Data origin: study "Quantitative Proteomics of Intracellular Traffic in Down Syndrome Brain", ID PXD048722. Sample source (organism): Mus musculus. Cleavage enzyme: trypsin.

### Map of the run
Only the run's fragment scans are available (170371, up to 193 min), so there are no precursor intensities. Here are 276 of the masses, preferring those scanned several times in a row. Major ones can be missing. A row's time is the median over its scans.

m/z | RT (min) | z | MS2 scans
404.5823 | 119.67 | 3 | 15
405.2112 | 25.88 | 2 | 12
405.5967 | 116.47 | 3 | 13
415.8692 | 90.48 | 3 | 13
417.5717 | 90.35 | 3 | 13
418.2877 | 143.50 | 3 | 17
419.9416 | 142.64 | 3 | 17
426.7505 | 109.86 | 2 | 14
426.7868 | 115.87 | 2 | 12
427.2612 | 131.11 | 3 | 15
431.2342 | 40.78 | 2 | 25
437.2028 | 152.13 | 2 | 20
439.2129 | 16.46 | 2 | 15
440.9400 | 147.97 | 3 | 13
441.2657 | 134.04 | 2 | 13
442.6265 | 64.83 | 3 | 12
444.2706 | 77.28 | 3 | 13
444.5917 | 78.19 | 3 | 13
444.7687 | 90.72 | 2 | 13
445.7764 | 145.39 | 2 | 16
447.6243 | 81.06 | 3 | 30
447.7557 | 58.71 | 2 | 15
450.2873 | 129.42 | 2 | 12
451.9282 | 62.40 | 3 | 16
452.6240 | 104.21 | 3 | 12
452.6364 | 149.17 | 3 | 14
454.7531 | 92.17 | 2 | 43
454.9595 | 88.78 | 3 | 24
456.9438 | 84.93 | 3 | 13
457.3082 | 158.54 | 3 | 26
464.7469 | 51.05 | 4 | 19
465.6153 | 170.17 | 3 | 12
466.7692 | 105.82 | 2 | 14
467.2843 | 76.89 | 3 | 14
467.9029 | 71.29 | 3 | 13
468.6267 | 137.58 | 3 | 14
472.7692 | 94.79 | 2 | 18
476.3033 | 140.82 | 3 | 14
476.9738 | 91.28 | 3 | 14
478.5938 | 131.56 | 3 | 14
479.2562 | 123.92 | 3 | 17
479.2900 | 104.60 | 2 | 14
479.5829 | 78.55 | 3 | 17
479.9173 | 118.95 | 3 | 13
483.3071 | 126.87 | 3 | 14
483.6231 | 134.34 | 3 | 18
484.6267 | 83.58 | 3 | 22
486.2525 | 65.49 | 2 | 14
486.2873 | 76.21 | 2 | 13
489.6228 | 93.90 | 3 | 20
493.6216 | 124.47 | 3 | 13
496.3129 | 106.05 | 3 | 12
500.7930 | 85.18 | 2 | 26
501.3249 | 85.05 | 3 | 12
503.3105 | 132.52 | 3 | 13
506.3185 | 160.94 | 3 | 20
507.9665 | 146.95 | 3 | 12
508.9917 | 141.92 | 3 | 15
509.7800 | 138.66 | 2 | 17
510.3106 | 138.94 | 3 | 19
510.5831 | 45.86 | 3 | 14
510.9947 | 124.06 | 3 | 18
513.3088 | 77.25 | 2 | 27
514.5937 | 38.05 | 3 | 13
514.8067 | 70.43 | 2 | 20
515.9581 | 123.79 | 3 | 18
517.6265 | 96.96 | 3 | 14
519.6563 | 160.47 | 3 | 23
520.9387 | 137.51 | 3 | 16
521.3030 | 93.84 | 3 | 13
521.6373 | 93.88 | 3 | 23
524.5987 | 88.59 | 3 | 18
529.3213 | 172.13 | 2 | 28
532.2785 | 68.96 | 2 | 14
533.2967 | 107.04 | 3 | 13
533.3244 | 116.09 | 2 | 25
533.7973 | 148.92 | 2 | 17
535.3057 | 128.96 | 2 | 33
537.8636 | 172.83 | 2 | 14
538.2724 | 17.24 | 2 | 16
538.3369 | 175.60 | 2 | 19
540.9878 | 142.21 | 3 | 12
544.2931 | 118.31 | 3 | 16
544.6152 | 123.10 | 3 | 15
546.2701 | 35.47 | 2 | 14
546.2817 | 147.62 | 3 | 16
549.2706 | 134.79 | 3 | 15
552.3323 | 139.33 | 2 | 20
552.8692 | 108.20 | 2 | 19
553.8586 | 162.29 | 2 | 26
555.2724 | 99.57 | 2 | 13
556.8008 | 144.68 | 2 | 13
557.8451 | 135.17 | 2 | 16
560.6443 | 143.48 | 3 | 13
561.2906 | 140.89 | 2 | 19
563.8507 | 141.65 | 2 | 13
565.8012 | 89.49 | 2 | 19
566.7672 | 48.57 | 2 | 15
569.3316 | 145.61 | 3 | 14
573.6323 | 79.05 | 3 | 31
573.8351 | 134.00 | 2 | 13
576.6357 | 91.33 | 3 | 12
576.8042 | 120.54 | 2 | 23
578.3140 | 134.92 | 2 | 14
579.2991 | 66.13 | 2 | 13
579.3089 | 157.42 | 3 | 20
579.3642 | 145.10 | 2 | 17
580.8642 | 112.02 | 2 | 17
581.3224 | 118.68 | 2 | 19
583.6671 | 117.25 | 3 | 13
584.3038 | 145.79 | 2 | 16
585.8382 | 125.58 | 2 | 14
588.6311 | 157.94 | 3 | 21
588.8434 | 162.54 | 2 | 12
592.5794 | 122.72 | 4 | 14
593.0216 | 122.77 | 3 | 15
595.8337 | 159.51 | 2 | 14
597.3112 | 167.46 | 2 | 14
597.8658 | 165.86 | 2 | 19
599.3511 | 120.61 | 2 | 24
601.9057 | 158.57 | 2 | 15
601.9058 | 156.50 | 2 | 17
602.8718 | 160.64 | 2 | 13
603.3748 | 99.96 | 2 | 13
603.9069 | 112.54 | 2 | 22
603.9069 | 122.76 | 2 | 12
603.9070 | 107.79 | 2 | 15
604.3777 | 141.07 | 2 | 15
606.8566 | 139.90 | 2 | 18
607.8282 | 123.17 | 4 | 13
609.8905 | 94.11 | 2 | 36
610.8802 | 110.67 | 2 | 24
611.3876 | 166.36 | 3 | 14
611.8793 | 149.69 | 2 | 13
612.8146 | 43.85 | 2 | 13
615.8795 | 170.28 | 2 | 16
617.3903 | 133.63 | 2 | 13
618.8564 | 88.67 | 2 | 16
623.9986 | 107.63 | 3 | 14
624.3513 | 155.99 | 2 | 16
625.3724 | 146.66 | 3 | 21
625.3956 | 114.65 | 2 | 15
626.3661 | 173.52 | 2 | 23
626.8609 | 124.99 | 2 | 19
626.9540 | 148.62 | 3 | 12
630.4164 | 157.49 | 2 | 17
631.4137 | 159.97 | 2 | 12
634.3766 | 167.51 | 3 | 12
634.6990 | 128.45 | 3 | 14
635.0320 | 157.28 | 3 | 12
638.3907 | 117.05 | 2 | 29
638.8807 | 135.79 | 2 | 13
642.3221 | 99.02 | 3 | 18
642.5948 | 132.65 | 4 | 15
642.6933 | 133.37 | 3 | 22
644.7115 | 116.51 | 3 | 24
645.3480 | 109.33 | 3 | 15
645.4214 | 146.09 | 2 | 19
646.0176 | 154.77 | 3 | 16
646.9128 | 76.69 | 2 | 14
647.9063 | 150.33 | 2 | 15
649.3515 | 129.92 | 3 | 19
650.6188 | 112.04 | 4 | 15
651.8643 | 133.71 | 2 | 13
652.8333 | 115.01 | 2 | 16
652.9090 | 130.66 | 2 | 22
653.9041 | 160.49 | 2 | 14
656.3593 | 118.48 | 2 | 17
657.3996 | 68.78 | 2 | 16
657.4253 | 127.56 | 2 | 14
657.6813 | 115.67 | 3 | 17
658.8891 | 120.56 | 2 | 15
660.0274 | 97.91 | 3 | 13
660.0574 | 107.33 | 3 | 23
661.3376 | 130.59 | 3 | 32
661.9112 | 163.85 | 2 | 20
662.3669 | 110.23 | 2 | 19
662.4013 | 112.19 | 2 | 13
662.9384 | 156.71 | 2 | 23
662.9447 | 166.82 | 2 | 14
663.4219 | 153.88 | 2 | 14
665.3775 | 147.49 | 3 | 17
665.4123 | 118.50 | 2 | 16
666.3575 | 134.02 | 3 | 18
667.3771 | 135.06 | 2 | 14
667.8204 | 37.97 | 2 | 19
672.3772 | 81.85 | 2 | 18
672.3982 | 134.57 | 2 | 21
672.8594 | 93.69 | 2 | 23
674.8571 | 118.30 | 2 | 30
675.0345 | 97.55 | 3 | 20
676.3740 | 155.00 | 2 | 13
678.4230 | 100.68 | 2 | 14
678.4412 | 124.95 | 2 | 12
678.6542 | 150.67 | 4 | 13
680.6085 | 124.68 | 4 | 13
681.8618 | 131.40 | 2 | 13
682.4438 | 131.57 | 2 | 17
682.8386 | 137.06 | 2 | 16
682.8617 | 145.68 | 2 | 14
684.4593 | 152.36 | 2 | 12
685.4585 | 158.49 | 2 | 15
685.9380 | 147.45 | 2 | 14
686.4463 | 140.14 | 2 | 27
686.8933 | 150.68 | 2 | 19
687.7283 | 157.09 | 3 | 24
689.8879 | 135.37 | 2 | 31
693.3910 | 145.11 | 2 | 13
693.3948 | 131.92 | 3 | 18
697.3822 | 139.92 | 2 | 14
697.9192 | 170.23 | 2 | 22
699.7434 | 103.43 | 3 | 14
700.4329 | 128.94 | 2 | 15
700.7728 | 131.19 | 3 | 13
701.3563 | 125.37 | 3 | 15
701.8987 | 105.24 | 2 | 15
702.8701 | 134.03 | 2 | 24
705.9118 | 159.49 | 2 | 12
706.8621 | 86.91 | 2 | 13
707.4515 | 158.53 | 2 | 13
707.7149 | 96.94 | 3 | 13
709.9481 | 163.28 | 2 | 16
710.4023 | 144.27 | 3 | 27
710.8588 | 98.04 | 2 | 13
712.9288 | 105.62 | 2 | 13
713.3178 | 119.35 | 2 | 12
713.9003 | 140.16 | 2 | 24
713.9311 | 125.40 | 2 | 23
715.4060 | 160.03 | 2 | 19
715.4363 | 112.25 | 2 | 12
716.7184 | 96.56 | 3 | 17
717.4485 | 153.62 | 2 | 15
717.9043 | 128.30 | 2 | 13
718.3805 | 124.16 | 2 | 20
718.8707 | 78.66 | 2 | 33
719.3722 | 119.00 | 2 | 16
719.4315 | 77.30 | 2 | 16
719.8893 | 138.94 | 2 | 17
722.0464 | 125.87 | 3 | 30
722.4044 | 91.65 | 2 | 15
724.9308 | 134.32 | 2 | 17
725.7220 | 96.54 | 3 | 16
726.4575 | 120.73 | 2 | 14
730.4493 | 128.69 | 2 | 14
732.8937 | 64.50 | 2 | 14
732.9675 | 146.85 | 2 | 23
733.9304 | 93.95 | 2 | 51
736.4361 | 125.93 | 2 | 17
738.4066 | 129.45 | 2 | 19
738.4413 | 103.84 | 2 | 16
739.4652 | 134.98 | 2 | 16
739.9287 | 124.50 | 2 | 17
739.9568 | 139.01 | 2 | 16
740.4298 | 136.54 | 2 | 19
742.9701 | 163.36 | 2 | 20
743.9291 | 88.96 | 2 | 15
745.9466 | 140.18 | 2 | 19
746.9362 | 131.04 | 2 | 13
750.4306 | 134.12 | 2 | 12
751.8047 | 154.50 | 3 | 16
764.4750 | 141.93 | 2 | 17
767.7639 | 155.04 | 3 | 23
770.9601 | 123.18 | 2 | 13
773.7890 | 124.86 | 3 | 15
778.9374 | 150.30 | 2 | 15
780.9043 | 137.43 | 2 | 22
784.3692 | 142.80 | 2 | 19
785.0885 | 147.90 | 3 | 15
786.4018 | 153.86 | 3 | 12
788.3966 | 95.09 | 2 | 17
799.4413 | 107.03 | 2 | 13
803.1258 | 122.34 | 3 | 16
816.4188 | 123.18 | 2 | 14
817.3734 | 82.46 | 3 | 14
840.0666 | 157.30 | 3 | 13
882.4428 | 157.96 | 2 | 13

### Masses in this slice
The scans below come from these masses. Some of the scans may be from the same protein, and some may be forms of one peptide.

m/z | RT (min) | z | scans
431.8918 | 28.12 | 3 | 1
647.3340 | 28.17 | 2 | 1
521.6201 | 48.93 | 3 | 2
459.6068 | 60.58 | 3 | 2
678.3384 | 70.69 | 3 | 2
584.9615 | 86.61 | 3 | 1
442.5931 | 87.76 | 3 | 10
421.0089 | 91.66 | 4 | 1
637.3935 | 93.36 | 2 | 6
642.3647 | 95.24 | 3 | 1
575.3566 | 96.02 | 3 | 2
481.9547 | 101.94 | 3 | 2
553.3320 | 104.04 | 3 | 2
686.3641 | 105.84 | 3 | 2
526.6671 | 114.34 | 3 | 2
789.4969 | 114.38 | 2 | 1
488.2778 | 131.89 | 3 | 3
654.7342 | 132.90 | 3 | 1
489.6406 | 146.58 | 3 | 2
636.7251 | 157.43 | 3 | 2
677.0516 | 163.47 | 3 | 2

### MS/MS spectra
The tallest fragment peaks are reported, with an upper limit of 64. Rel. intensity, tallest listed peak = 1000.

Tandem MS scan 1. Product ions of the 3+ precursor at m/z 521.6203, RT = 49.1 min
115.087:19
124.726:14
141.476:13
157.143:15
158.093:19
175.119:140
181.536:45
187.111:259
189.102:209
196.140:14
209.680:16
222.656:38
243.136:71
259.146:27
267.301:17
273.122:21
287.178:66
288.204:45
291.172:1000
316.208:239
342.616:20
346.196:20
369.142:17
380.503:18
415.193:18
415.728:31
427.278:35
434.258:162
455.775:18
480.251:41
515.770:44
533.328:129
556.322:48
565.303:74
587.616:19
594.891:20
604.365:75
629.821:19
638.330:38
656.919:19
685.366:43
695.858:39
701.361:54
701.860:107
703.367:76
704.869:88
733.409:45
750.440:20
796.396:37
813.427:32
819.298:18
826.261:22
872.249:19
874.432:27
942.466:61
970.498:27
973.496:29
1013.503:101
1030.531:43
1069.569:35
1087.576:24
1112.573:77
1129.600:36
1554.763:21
Top hit: [+304.2071]-EVAEQEERLR
Reliability: near certain, 99%
Could also be: nothing close
From: Isoform 2 of Epsin-2 (Epn2, Q8CHU3-2) (or a close relative)
Annotation: y1-NH3+ 158.093; y1+ 175.119; y3++ 222.656; y4++ 287.178; y2+ 288.204; internal EER 415.193; y6++ 415.728; y3-NH3+ 427.278; b1+ 434.258; y7++ 480.251; y8++ 515.770; b2+ 533.328; y4-NH3+ 556.322; y9++ 565.303; b3+ 604.365; b8-NH3++ 629.821; b8++ 638.330; y5-NH3+ 685.366; b4+ 733.409; y6-NH3+ 813.427; y7-NH3+ 942.466; y8-NH3+ 1013.503; y8+ 1030.531; y9-NH3+ 1112.573; y9+ 1129.600

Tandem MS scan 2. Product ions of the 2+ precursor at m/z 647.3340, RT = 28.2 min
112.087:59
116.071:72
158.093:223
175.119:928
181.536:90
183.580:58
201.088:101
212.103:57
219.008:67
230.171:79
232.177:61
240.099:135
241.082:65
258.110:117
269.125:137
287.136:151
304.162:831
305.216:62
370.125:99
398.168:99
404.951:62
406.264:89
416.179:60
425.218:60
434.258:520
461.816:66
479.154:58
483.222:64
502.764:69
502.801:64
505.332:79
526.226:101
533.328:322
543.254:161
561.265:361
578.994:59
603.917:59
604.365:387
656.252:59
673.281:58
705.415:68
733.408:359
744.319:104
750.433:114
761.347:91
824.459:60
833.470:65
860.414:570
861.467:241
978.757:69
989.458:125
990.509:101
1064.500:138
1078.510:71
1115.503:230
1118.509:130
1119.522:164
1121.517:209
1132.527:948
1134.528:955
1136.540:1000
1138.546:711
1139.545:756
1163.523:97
Relative to scan 1, the neutral mass is about 269.19 Da lighter. Shared peaks include scan 1's b1+, b2+, b3+, b4+ and y1+. Shifted by that mass: that scan's y8+ to 761.347 (y6+ here), y9+ to 860.414 (y7+ here).
Top hit: [+304.2071]-EVAEQEER
Reliability: near certain, 99%
Could also be: nothing close
From: Isoform 2 of Epsin-2 (Epn2, Q8CHU3-2) (or a close relative)
Annotation: immonium R-NH3 112.087; y1-NH3+ 158.093; y1+ 175.119; internal AE 201.088; internal EQ-H2O 240.099; internal EQ 258.110; y2-NH3+ 287.136; y2+ 304.162; intact tag 305.216; a1+ 406.264; y3-NH3+ 416.179; b1+ 434.258; a2+ 505.332; b2+ 533.328; y4-H2O+ 543.254; y4+ 561.265; b3+ 604.365; y5-NH3+ 673.281; a4+ 705.415; b4+ 733.408; y6-NH3+ 744.319; y6+ 761.347; a5+ 833.470; y7+ 860.414; b5+ 861.467; b6+ 990.509

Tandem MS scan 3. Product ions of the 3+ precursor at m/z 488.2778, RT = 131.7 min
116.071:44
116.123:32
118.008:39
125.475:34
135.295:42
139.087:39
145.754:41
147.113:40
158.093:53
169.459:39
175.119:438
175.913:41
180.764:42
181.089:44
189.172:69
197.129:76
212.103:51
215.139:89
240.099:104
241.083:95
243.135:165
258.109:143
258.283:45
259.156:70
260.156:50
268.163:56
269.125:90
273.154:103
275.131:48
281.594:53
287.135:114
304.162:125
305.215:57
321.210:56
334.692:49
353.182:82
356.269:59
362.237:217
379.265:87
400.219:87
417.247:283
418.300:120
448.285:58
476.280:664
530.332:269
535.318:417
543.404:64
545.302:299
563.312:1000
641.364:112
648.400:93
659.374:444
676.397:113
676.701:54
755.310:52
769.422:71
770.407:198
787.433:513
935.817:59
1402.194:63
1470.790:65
Top hit: [+304.2071]-GNSLQEILER
Reliability: near certain, 99%
Could also be: nothing close
From: Vigilin (Hdlbp, Q8VDJ3)
Annotation: y1-NH3+ 158.093; y1+ 175.119; internal EI-CO 215.139; internal QE-H2O 240.099; internal EI 243.135; internal QE 258.109; y2-NH3+ 287.135; y2+ 304.162; intact tag 305.215; b1+ 362.237; y3-NH3+ 400.219; y3+ 417.247; a2+ 448.285; b2+ 476.280; y4+ 530.332; a3+ 535.318; b3-H2O+ 545.302; b3+ 563.312; y5-H2O+ 641.364; a4+ 648.400; y5+ 659.374; b4+ 676.397; y6-H2O+ 769.422; y6-NH3+ 770.407; y6+ 787.433

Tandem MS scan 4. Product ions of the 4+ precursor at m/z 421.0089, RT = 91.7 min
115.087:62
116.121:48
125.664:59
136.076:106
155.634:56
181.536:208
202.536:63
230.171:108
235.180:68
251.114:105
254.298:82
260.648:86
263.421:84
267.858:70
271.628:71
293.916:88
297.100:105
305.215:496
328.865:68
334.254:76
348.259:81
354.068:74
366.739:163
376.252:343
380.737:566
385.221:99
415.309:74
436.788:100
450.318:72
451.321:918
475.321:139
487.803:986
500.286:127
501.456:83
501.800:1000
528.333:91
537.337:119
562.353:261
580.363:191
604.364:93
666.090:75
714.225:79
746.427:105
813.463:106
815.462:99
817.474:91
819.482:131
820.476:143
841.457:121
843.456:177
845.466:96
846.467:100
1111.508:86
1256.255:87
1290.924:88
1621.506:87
Top hit: [+304.2071]-AVERLEVEK[+304.2071]
Reliability: near certain, 99%
Could also be: nothing close
From: Vigilin (Hdlbp, Q8VDJ3)
Annotation: intact tag 305.215; a1+ 348.259; b1+ 376.252; b4++ 380.737; internal VER 385.221; y1+ 451.321; b2+ 475.321; b6++ 501.800; y2-H2O+ 562.353; y2+ 580.363; b3+ 604.364

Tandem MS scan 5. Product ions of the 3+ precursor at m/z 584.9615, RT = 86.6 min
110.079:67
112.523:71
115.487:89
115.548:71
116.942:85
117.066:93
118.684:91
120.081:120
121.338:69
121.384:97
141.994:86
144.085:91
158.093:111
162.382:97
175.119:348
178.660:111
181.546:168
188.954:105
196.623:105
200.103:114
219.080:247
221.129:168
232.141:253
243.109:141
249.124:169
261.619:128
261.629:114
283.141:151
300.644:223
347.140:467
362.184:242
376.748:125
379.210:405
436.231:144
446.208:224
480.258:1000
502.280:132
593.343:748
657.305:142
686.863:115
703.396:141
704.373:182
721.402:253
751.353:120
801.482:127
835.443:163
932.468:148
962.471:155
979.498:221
Top hit: M[+15.9949]AQVATGVGSNQITFGR
Reliability: near certain, 99%
Could also be: nothing close
From: Isoform 2 of Epsin-2 (Epn2, Q8CHU3-2) (or a close relative)
Annotation: immonium F 120.081; y1-NH3+ 158.093; y1+ 175.119; internal AQ 200.103; b2+ 219.080; internal TF-CO 221.129; y2+ 232.141; internal NQ 243.109; internal TF 249.124; b3-CH4SO+ 283.141; b3+ 347.140; y3-NH3+ 362.184; y3+ 379.210; b4+ 446.208; y4+ 480.258; y5+ 593.343; b7-H2O+ 657.305; y6-H2O+ 703.396; y6-NH3+ 704.373; y6+ 721.402; y7+ 835.443; y9-NH3+ 962.471; y9+ 979.498

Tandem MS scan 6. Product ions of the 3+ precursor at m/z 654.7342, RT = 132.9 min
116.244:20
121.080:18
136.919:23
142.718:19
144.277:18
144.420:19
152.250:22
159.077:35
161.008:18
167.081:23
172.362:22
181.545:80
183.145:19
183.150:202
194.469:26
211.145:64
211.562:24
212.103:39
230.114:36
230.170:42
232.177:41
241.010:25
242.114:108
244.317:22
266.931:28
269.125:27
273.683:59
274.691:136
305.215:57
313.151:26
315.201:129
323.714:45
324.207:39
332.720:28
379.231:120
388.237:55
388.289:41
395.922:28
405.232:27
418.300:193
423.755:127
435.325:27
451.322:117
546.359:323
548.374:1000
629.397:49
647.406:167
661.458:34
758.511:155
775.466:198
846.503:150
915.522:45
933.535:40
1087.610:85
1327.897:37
Top hit: [+304.2071]-LQTQASATVPIPK[+304.2071]
Reliability: near certain, 99%
Could also be: nothing close
From: Vigilin (Hdlbp, Q8VDJ3)
Annotation: internal AS 159.077; internal PI-CO 183.150; internal PI 211.145; internal QT-H2O 212.103; internal QT 230.114; y2++ 274.691; intact tag 305.215; b1+ 418.300; y1+ 451.322; b2+ 546.359; y2+ 548.374; b3-H2O+ 629.397; b3+ 647.406; y3+ 661.458; y4+ 758.511; b4+ 775.466; b5+ 846.503; b6-H2O+ 915.522; b6+ 933.535; b8-H2O+ 1087.610

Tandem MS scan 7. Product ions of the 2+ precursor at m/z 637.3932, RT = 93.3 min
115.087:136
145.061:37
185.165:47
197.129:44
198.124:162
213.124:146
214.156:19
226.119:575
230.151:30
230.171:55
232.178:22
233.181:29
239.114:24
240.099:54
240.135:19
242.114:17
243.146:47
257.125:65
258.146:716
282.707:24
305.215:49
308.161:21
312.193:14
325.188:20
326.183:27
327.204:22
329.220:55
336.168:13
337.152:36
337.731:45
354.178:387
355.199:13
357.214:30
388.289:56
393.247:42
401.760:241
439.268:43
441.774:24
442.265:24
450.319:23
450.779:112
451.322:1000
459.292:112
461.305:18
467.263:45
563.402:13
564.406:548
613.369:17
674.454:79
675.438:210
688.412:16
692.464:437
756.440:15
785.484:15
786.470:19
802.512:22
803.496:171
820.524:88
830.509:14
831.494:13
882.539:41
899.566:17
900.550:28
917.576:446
Top hit: SGLVPQQIK[+304.2071]
Reliability: near certain, 99%
Could also be: nothing close
From: Vigilin (Hdlbp, Q8VDJ3)
Annotation: b2+ 145.061; internal VP 197.129; internal PQ-CO 198.124; internal PQ 226.119; a3+ 230.151; b3-H2O+ 240.135; internal QQ 257.125; b3+ 258.146; intact tag 305.215; internal VPQ 325.188; a4+ 329.220; internal PQQ 354.178; b4+ 357.214; y5-NH3++ 450.779; y1+ 451.322; y5++ 459.292; internal PQQI 467.263; y2+ 564.406; y3-H2O+ 674.454; y3-NH3+ 675.438; y3+ 692.464; y4-H2O+ 802.512; y4-NH3+ 803.496; y4+ 820.524; y5-NH3+ 900.550; y5+ 917.576

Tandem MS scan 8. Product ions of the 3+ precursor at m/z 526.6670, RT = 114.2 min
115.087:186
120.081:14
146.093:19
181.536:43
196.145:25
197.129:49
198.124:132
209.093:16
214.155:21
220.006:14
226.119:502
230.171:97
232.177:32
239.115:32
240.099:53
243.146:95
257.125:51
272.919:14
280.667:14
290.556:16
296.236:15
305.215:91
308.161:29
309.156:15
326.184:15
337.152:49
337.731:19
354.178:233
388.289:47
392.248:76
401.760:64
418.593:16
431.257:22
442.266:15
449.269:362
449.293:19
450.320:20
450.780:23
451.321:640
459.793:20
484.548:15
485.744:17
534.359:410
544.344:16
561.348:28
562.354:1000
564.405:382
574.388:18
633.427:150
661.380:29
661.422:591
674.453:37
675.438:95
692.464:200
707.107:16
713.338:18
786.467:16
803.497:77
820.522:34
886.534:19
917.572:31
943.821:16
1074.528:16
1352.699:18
Relative to scan 7, this peptide measures about 304.21 Da heavier. The peaks in common include scan 7's y1+, y2+, y3+, y4+ and y5+. Shifted by that mass: scan 7's b2+ to 449.269, b3+ to 562.354, b4+ to 661.422.
Top hit: [+304.2071]-SGLVPQQIK[+304.2071]
Reliability: near certain, 99%
Could also be: nothing close
From: Vigilin (Hdlbp, Q8VDJ3)
Annotation: internal VP 197.129; internal PQ-CO 198.124; internal PQ 226.119; internal QQ 257.125; intact tag 305.215; internal PQQ 354.178; b1+ 392.248; b2-H2O+ 431.257; b2+ 449.269; y5-NH3++ 450.780; y1+ 451.321; a3+ 534.359; b3-H2O+ 544.344; b3+ 562.354; y2+ 564.405; a4+ 633.427; b4+ 661.422; y3-H2O+ 674.453; y3-NH3+ 675.438; y3+ 692.464; y4-NH3+ 803.497; y4+ 820.522; b6+ 886.534; y5+ 917.572

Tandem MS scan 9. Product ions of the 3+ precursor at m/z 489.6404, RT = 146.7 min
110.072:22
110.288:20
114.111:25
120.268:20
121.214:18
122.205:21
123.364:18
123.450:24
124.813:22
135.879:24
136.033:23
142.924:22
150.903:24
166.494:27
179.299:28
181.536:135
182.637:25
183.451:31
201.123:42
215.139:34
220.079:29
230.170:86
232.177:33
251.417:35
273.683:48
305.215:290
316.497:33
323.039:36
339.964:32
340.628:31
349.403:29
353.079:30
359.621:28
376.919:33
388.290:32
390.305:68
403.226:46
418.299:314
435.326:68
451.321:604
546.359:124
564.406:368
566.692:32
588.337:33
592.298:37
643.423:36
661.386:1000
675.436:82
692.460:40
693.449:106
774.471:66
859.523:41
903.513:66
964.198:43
Top hit: [+304.2071]-LQDLELK[+304.2071]
Reliability: near certain, 98%
Could also be: nothing close
From: Vigilin (Hdlbp, Q8VDJ3) (or a close relative)
Annotation: intact tag 305.215; a1+ 390.305; b1+ 418.299; y1+ 451.321; b2+ 546.359; y2+ 564.406; b3+ 661.386; y3-H2O+ 675.436; y3+ 693.449; b4+ 774.471; b5+ 903.513

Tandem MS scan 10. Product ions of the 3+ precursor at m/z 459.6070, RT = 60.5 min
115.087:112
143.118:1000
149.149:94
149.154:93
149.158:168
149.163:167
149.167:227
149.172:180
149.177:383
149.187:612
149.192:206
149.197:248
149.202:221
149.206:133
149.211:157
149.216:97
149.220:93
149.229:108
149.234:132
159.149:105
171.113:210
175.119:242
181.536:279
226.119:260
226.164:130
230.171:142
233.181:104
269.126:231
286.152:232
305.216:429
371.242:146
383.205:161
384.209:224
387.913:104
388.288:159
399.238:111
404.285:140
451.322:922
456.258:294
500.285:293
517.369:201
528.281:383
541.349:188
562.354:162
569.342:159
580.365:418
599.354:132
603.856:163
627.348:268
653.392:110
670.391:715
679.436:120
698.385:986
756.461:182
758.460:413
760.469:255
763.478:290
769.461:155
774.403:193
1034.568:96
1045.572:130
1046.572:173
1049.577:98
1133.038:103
Compared with scan 4, the neutral mass is about 304.21 Da lighter. Recurring here: that scan's y1+ and y2+. Shifted by that mass: scan 4's b2+ to 171.113.
Top hit: AVERLEVEK[+304.2071]
Reliability: near certain, 99%
Could also be: nothing close
From: Vigilin (Hdlbp, Q8VDJ3)
Annotation: a2+ 143.118; b2+ 171.113; y1++ 226.164; intact tag 305.216; internal ERL 399.238; y1+ 451.322; b4+ 456.258; internal ERLE 528.281; a5+ 541.349; y2-H2O+ 562.354; b5+ 569.342; y2+ 580.365; y7++ 603.856; y8++ 653.392; a6+ 670.391; y3+ 679.436; b6+ 698.385

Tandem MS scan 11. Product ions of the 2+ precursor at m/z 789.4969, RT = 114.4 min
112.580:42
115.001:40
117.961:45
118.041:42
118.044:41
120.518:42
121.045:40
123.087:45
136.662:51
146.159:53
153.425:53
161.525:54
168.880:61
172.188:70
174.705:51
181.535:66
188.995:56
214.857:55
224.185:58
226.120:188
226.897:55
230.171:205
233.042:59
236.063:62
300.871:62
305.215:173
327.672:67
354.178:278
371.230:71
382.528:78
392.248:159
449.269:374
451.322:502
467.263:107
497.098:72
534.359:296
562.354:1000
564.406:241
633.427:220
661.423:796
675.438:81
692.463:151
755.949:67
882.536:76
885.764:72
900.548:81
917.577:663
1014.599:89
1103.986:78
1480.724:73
Same neutral mass as scan 8, at another charge and at about the same time. Shared peaks include scan 8's b1+, b2+, b3+, b4+, y1+, y2+, y3+ and y5+.
Top hit: [+304.2071]-SGLVPQQIK[+304.2071]
Reliability: near certain, 99%
Could also be: nothing close
From: Vigilin (Hdlbp, Q8VDJ3)
Annotation: internal PQ 226.120; intact tag 305.215; internal PQQ 354.178; b1+ 392.248; b2+ 449.269; y1+ 451.322; internal PQQI 467.263; a3+ 534.359; b3+ 562.354; y2+ 564.406; a4+ 633.427; b4+ 661.423; y3-NH3+ 675.438; y3+ 692.463; y5-NH3+ 900.548; y5+ 917.577; b7+ 1014.599

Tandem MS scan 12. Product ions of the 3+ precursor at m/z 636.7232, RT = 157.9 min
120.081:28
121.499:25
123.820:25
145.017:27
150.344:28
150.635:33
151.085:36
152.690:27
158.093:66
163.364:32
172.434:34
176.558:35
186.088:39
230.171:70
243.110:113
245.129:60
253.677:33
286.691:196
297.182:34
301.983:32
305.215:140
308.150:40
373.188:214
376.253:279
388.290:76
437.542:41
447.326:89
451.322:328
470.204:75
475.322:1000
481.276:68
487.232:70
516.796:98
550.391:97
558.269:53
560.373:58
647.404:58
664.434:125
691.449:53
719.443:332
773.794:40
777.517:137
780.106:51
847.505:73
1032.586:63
Top hit: [+304.2071]-AVPFQNAVLNVK[+304.2071]
Reliability: near certain, 99%
Could also be: nothing close
From: ADP-ribosylation factor-like protein 15 (Arl15, Q8BGR6)
Annotation: immonium F 120.081; internal NA-CO 158.093; internal NA 186.088; internal QN 243.110; internal PF 245.129; intact tag 305.215; internal PFQ 373.188; b1+ 376.253; a2+ 447.326; y1+ 451.322; b2+ 475.322; internal PFQN 487.232; y2+ 550.391; internal PFQNA 558.269; y3-NH3+ 647.404; y3+ 664.434; a4+ 691.449; b4+ 719.443; y4+ 777.517; b5+ 847.505; b7+ 1032.586

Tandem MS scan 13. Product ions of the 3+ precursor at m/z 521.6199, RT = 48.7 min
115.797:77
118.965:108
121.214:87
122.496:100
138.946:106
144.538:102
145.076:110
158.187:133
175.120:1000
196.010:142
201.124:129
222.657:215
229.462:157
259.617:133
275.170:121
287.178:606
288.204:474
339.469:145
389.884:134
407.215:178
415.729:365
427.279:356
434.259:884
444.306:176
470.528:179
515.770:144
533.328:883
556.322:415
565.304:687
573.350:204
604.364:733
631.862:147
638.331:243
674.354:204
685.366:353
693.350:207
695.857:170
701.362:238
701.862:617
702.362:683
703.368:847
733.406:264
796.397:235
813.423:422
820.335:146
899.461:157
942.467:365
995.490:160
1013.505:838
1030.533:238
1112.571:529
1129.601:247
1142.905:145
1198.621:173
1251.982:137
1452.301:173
Same precursor as scan 1 and at about the same time. Shared peaks include that scan's y2+, y3++, y4++, y6++, y8+, y8++, y9+ and y9++.
Top hit: [+304.2071]-EVAEQEERLR
Reliability: near certain, 99%
Could also be: nothing close
From: Isoform 2 of Epsin-2 (Epn2, Q8CHU3-2) (or a close relative)
Annotation: y1+ 175.120; y3++ 222.657; y4++ 287.178; y2+ 288.204; y6-NH3++ 407.215; y6++ 415.729; y3-NH3+ 427.279; b1+ 434.259; y3+ 444.306; y8++ 515.770; b2+ 533.328; y4-NH3+ 556.322; y9++ 565.304; y4+ 573.350; b3+ 604.364; b8++ 638.331; y5-NH3+ 685.366; b4+ 733.406; y6-NH3+ 813.423; y7-NH3+ 942.467; y8-NH3+ 1013.505; y8+ 1030.533; y9-NH3+ 1112.571; y9+ 1129.601

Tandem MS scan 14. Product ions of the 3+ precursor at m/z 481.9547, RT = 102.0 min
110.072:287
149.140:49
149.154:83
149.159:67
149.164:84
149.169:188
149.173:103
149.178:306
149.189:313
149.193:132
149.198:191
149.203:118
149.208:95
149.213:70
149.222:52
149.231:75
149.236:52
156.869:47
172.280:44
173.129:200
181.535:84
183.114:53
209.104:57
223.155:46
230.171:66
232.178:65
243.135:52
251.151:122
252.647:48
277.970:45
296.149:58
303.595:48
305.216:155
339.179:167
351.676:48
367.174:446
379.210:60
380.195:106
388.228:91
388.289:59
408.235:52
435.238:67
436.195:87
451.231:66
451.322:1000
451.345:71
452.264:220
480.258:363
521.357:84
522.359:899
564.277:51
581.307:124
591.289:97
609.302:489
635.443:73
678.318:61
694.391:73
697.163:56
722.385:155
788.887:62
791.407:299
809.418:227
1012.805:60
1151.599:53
Top hit: TGAHLELSLAK[+304.2071]
Reliability: near certain, 99%
Could also be: nothing close
From: Vigilin (Hdlbp, Q8VDJ3)
Annotation: immonium H 110.072; internal AH 209.104; internal HL-CO 223.155; internal LE 243.135; internal HL 251.151; b6-H2O++ 296.149; intact tag 305.216; a4+ 339.179; b4+ 367.174; internal GAHL 379.210; internal HLE 380.195; internal AHLE 451.231; y1+ 451.322; a5+ 452.264; b5+ 480.258; y2+ 522.359; a6+ 581.307; b6-H2O+ 591.289; b6+ 609.302; y3+ 635.443; a7+ 694.391; b7+ 722.385; b8-H2O+ 791.407; b8+ 809.418

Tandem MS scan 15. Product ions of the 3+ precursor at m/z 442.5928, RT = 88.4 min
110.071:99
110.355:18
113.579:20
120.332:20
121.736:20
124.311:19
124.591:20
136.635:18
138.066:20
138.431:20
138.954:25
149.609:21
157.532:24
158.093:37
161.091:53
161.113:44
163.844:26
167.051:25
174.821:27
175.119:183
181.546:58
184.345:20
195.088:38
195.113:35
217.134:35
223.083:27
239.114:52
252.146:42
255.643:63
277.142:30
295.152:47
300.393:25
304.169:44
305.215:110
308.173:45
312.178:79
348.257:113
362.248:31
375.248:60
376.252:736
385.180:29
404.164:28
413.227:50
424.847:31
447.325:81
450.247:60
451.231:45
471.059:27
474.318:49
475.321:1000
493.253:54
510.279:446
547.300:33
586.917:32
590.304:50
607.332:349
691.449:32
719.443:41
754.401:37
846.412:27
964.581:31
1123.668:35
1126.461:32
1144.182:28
Top hit: [+304.2071]-AVPFPPTHR
Reliability: near certain, 99%
Could also be: nothing close
From: Serine/threonine-protein phosphatase 2B catalytic subunit beta isoform (Ppp3cb, P48453)
Annotation: immonium H 110.071; y1-NH3+ 158.093; y1+ 175.119; internal PP 195.113; internal TH 239.114; y4++ 255.643; y2-NH3+ 295.152; y5++ 304.169; intact tag 305.215; y2+ 312.178; a1+ 348.257; b1+ 376.252; y3+ 413.227; a2+ 447.325; b2+ 475.321; y4-NH3+ 493.253; y4+ 510.279; y5-NH3+ 590.304; y5+ 607.332; a4+ 691.449; b4+ 719.443; y6+ 754.401

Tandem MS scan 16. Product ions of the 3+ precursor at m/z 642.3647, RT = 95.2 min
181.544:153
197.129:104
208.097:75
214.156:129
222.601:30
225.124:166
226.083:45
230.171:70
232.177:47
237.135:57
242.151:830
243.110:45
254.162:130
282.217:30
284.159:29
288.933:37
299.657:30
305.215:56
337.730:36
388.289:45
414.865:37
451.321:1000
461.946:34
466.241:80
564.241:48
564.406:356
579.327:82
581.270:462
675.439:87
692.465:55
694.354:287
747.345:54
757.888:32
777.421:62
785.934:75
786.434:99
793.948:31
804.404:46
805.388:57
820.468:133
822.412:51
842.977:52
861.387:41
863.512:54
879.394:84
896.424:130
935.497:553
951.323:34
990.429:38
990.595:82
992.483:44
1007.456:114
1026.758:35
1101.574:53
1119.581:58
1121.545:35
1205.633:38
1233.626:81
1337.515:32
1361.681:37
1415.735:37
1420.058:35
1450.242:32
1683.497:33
Top hit: IQIPRPDDPSNQIK[+304.2071]
Reliability: near certain, 99%
Could also be: nothing close
From: Vigilin (Hdlbp, Q8VDJ3)
Annotation: a2+ 214.156; b2-NH3+ 225.124; b2+ 242.151; internal NQ 243.110; internal PR 254.162; intact tag 305.215; y1+ 451.321; internal PRPD 466.241; y2+ 564.406; internal PRPDD 581.270; y3-NH3+ 675.439; y3+ 692.465; y11-NH3++ 777.421; y11++ 785.934; y11++ M+1 786.434; b7+ 820.468; b8+ 935.497; y6+ 990.595; b10-H2O+ 1101.574; b10+ 1119.581; a11+ 1205.633; b11+ 1233.626; b12+ 1361.681

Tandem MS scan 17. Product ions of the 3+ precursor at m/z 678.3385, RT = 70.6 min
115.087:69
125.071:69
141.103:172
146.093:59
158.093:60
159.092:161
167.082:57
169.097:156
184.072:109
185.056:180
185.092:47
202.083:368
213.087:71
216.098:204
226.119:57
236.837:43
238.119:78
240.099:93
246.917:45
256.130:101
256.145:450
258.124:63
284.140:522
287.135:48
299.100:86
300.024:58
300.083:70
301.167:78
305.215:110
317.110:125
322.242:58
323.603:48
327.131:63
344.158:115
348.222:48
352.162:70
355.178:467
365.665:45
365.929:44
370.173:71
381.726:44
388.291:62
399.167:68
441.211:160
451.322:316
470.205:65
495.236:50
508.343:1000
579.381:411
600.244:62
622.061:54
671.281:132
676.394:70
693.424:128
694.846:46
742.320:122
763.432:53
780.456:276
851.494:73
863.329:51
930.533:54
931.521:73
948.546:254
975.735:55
Top hit: NSDPWAASQQPASNAGK[+304.2071]
Reliability: near certain, 99%
Could also be: nothing close
From: Isoform 2 of Epsin-2 (Epn2, Q8CHU3-2) (or a close relative)
Annotation: internal PA-CO 141.103; immonium W 159.092; internal PA 169.097; b2-H2O+ 184.072; b2-NH3+ 185.056; internal DP-CO 185.092; b2+ 202.083; internal DP 213.087; internal SQ 216.098; internal QP 226.119; internal PAS-H2O 238.119; internal PAS 256.130; internal PW-CO 256.145; internal WA 258.124; internal PW 284.140; internal ASQ 287.135; b3-H2O+ 299.100; b3-NH3+ 300.083; intact tag 305.215; b3+ 317.110; internal SQQ 344.158; internal PWA 355.178; internal PASN 370.173; y5-H2O++ 381.726; internal DPW 399.167; internal SQQP 441.211; y1+ 451.322; internal DPWA 470.205; y2+ 508.343; y3+ 579.381; b5+ 600.244; b6+ 671.281; y4-NH3+ 676.394; y4+ 693.424; b7+ 742.320; y5-NH3+ 763.432; y5+ 780.456; y6+ 851.494; y7-H2O+ 930.533; y7-NH3+ 931.521; y7+ 948.546

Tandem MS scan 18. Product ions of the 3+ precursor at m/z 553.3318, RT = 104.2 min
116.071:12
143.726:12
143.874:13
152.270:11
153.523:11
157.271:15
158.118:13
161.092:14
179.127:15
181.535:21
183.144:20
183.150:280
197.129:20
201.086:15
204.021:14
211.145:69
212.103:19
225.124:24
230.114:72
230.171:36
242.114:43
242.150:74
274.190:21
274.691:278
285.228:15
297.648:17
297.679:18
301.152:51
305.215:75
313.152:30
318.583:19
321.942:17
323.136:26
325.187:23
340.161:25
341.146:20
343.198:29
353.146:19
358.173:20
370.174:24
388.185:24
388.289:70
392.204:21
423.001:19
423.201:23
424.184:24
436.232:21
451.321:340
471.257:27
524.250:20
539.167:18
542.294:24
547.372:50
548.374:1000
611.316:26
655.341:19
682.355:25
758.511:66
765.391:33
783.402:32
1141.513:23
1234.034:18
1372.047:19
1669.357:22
Relative to scan 6, the neutral mass is about 304.21 Da lighter. Recurring here: that scan's y1+, y2+, y2++ and y4+. Moved by the same mass: scan 6's b2+ to 242.150, b3+ to 343.198, b4+ to 471.257, b5+ to 542.294.
Top hit: LQTQASATVPIPK[+304.2071]
Reliability: near certain, 99%
Could also be: nothing close
From: Vigilin (Hdlbp, Q8VDJ3)
Annotation: internal PI-CO 183.150; internal VP 197.129; internal PI 211.145; internal QT-H2O 212.103; b2-NH3+ 225.124; internal QT 230.114; b2+ 242.150; y2++ 274.691; internal TQA 301.152; intact tag 305.215; b3-H2O+ 325.187; internal QTQ-H2O 340.161; b3+ 343.198; internal QTQ 358.173; internal TQAS 388.185; y1+ 451.321; b4+ 471.257; b5+ 542.294; y2+ 548.374; b6-H2O+ 611.316; b7-H2O+ 682.355; y4+ 758.511; b8-H2O+ 783.402

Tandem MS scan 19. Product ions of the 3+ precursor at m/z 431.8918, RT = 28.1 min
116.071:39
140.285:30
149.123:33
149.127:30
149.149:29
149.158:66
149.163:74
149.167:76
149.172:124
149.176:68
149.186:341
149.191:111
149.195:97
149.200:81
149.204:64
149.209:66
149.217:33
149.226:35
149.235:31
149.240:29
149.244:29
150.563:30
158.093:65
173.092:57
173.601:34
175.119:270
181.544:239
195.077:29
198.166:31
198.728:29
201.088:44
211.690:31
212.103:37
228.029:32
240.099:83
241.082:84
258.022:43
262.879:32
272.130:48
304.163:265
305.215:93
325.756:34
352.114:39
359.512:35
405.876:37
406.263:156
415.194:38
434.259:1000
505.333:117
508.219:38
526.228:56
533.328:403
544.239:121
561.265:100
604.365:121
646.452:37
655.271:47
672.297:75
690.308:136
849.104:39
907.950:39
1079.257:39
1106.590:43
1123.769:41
Same neutral mass as scan 2, at another charge and at about the same time. The peaks in common include scan 2's b1+, b2+, b3+, y1+, y2+ and y4+.
Top hit: [+304.2071]-EVAEQEER
Reliability: near certain, 99%
Could also be: nothing close
From: Isoform 2 of Epsin-2 (Epn2, Q8CHU3-2) (or a close relative)
Annotation: y1-NH3+ 158.093; internal AE-CO 173.092; y1+ 175.119; internal AE 201.088; y4-H2O++ 272.130; y2+ 304.163; intact tag 305.215; a1+ 406.263; y3-H2O+ 415.194; b1+ 434.259; a2+ 505.333; b2+ 533.328; y4-NH3+ 544.239; y4+ 561.265; b3+ 604.365; y5-H2O+ 672.297; y5+ 690.308

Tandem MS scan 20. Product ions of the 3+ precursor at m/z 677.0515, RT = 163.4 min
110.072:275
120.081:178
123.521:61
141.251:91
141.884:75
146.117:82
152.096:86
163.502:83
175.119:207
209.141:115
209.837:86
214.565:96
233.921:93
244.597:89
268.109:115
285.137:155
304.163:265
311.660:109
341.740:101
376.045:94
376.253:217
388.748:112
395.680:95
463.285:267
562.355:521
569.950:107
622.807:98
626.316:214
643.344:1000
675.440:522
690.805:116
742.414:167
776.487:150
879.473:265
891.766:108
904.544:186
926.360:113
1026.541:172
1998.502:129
Top hit: [+304.2071]-ASVITQVFHVPLEER
Reliability: near certain, 99%
Could also be: nothing close
From: Vigilin (Hdlbp, Q8VDJ3)
Annotation: immonium H 110.072; immonium F 120.081; y1+ 175.119; internal FH 285.137; y2+ 304.163; b1+ 376.253; b2+ 463.285; b3+ 562.355; y5-NH3+ 626.316; y5+ 643.344; b4+ 675.440; y6+ 742.414; b5+ 776.487; y7+ 879.473; b6+ 904.544; y8+ 1026.541

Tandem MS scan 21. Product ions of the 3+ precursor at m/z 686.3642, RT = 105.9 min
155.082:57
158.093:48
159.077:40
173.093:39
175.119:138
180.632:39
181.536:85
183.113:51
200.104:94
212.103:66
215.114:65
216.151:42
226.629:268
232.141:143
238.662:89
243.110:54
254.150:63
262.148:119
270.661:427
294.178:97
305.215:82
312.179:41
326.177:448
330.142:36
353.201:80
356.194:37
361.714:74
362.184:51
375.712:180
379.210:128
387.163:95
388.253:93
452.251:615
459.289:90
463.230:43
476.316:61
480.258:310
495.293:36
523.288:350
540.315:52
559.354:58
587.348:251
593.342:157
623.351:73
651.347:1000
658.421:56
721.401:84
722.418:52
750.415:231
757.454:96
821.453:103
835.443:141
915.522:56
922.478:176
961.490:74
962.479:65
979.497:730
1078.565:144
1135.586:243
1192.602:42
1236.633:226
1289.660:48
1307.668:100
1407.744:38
Relative to scan 5, the neutral mass is about 304.21 Da heavier. Shared peaks include scan 5's y1+, y2+, y3+, y4+, y5+, y6+, y7+ and y9+. Shifted by that mass: that scan's b2+ to 523.288, b3+ to 651.347, b4+ to 750.415.
Top hit: [+304.2071]-M[+15.9949]AQVATGVGSNQITFGR
Reliability: near certain, 99%
Could also be: nothing close
From: Isoform 2 of Epsin-2 (Epn2, Q8CHU3-2) (or a close relative)
Annotation: internal AT-H2O 155.082; y1-NH3+ 158.093; internal TG 159.077; internal AT 173.093; y1+ 175.119; internal AQ 200.104; y2-NH3+ 215.114; y2+ 232.141; internal NQ 243.110; intact tag 305.215; internal SNQ 330.142; internal NQI 356.194; y3-NH3+ 362.184; y3+ 379.210; internal GSNQ 387.163; b1+ 452.251; b2-CH4SO+ 459.289; y4-NH3+ 463.230; y4+ 480.258; a2+ 495.293; b2+ 523.288; b3-CH4SO+ 587.348; y5+ 593.342; a3+ 623.351; b3+ 651.347; y6+ 721.401; a4+ 722.418; b4+ 750.415; b5-CH4SO+ 757.454; b5+ 821.453; y7+ 835.443; b7-CH4SO+ 915.522; y8+ 922.478; y9-H2O+ 961.490; y9+ 979.497; y10+ 1078.565; y11+ 1135.586; y12+ 1236.633; y13-H2O+ 1289.660; y13+ 1307.668

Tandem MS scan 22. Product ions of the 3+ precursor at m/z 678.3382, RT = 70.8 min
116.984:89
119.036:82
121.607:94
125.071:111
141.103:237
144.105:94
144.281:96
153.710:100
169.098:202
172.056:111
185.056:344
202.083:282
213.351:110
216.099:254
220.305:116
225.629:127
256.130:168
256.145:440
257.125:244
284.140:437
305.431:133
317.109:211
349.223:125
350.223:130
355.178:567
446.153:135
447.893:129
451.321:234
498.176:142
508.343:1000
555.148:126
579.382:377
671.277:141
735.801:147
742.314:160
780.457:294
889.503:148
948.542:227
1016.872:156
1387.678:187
The same precursor as scan 17 and at about the same time. Recurring here: scan 17's b3+, b6+, b7+, y1+, y2+, y3+, y5+ and y7+.
Top hit: NSDPWAASQQPASNAGK[+304.2071]
Reliability: near certain, 99%
Could also be: nothing close
From: Isoform 2 of Epsin-2 (Epn2, Q8CHU3-2) (or a close relative)
Annotation: b2-NH3+ 185.056; b2+ 202.083; internal PAS 256.130; b3+ 317.109; internal PWA 355.178; y1+ 451.321; y2+ 508.343; y3+ 579.382; b6+ 671.277; b7+ 742.314; y5+ 780.457; y7+ 948.542

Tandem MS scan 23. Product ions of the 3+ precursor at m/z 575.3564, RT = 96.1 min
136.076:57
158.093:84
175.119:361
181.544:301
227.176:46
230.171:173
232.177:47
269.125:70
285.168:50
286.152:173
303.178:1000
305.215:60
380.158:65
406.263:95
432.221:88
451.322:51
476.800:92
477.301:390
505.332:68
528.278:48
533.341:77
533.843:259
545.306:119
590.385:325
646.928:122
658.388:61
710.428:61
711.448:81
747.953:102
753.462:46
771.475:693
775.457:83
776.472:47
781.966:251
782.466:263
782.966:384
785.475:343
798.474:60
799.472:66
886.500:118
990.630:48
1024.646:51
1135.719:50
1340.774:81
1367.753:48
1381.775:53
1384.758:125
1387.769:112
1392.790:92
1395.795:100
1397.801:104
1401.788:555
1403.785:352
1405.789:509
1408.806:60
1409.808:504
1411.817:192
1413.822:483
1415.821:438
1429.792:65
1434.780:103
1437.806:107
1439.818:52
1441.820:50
Top hit: [+304.2071]-TK[+304.2071]DLIIEQR
Reliability: near certain, 99%
Could also be: nothing close
From: Vigilin (Hdlbp, Q8VDJ3)
Annotation: y1-NH3+ 158.093; y1+ 175.119; y2-H2O+ 285.168; y2-NH3+ 286.152; y2+ 303.178; intact tag 305.215; b1+ 406.263; y3+ 432.221; b3++ 477.301; y4-NH3+ 528.278; b4++ 533.843; y4+ 545.306; b5++ 590.385; b6++ 646.928; y5+ 658.388; b7++ 711.448; y6-H2O+ 753.462; y6+ 771.475; y7+ 886.500

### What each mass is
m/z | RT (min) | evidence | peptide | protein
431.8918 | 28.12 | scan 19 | [+304.2071]-EVAEQEER | Epn2 (or a close relative)
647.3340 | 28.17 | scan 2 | [+304.2071]-EVAEQEER | Epn2 (or a close relative)
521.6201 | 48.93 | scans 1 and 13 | [+304.2071]-EVAEQEERLR | Epn2 (or a close relative)
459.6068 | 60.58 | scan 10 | AVERLEVEK[+304.2071] | Hdlbp
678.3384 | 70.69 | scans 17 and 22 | NSDPWAASQQPASNAGK[+304.2071] | Epn2 (or a close relative)
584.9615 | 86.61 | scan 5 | M[+15.9949]AQVATGVGSNQITFGR | Epn2 (or a close relative)
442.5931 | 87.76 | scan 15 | [+304.2071]-AVPFPPTHR | Ppp3cb
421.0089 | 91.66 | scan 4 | [+304.2071]-AVERLEVEK[+304.2071] | Hdlbp
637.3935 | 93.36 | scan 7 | SGLVPQQIK[+304.2071] | Hdlbp
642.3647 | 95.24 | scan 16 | IQIPRPDDPSNQIK[+304.2071] | Hdlbp
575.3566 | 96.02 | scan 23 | [+304.2071]-TK[+304.2071]DLIIEQR | Hdlbp
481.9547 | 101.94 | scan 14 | TGAHLELSLAK[+304.2071] | Hdlbp
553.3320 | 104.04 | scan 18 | LQTQASATVPIPK[+304.2071] | Hdlbp
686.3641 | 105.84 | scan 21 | [+304.2071]-M[+15.9949]AQVATGVGSNQITFGR | Epn2 (or a close relative)
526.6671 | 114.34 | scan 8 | [+304.2071]-SGLVPQQIK[+304.2071] | Hdlbp
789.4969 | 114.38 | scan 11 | [+304.2071]-SGLVPQQIK[+304.2071] | Hdlbp
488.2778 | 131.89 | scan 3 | [+304.2071]-GNSLQEILER | Hdlbp
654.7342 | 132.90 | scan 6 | [+304.2071]-LQTQASATVPIPK[+304.2071] | Hdlbp
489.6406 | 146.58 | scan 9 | [+304.2071]-LQDLELK[+304.2071] | Hdlbp (or a close relative)
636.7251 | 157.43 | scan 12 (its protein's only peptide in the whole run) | [+304.2071]-AVPFQNAVLNVK[+304.2071] | Arl15 (rests on one peptide)
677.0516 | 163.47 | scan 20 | [+304.2071]-ASVITQVFHVPLEER | Hdlbp

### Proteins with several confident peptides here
- Scans 1, 2, 5, 13, 17, 19, 21 and 22: 4 peptides of Isoform 2 of Epsin-2 (Epn2, Q8CHU3-2). These scans cover residues 154-170, 232-241 and 356-372 of its 583 residues. Each could also come from a close relative.
- Scans 3, 4, 6, 7, 8, 9, 10, 11, 14, 16, 18, 20 and 23: 9 peptides of Vigilin (Hdlbp, Q8VDJ3). These scans cover residues 17-25, 73-87, 111-121, 147-159, 173-179, 184-197, 223-231, 315-324 and 509-517 of its 1268 residues. 1 of the peptides could also come from a close relative.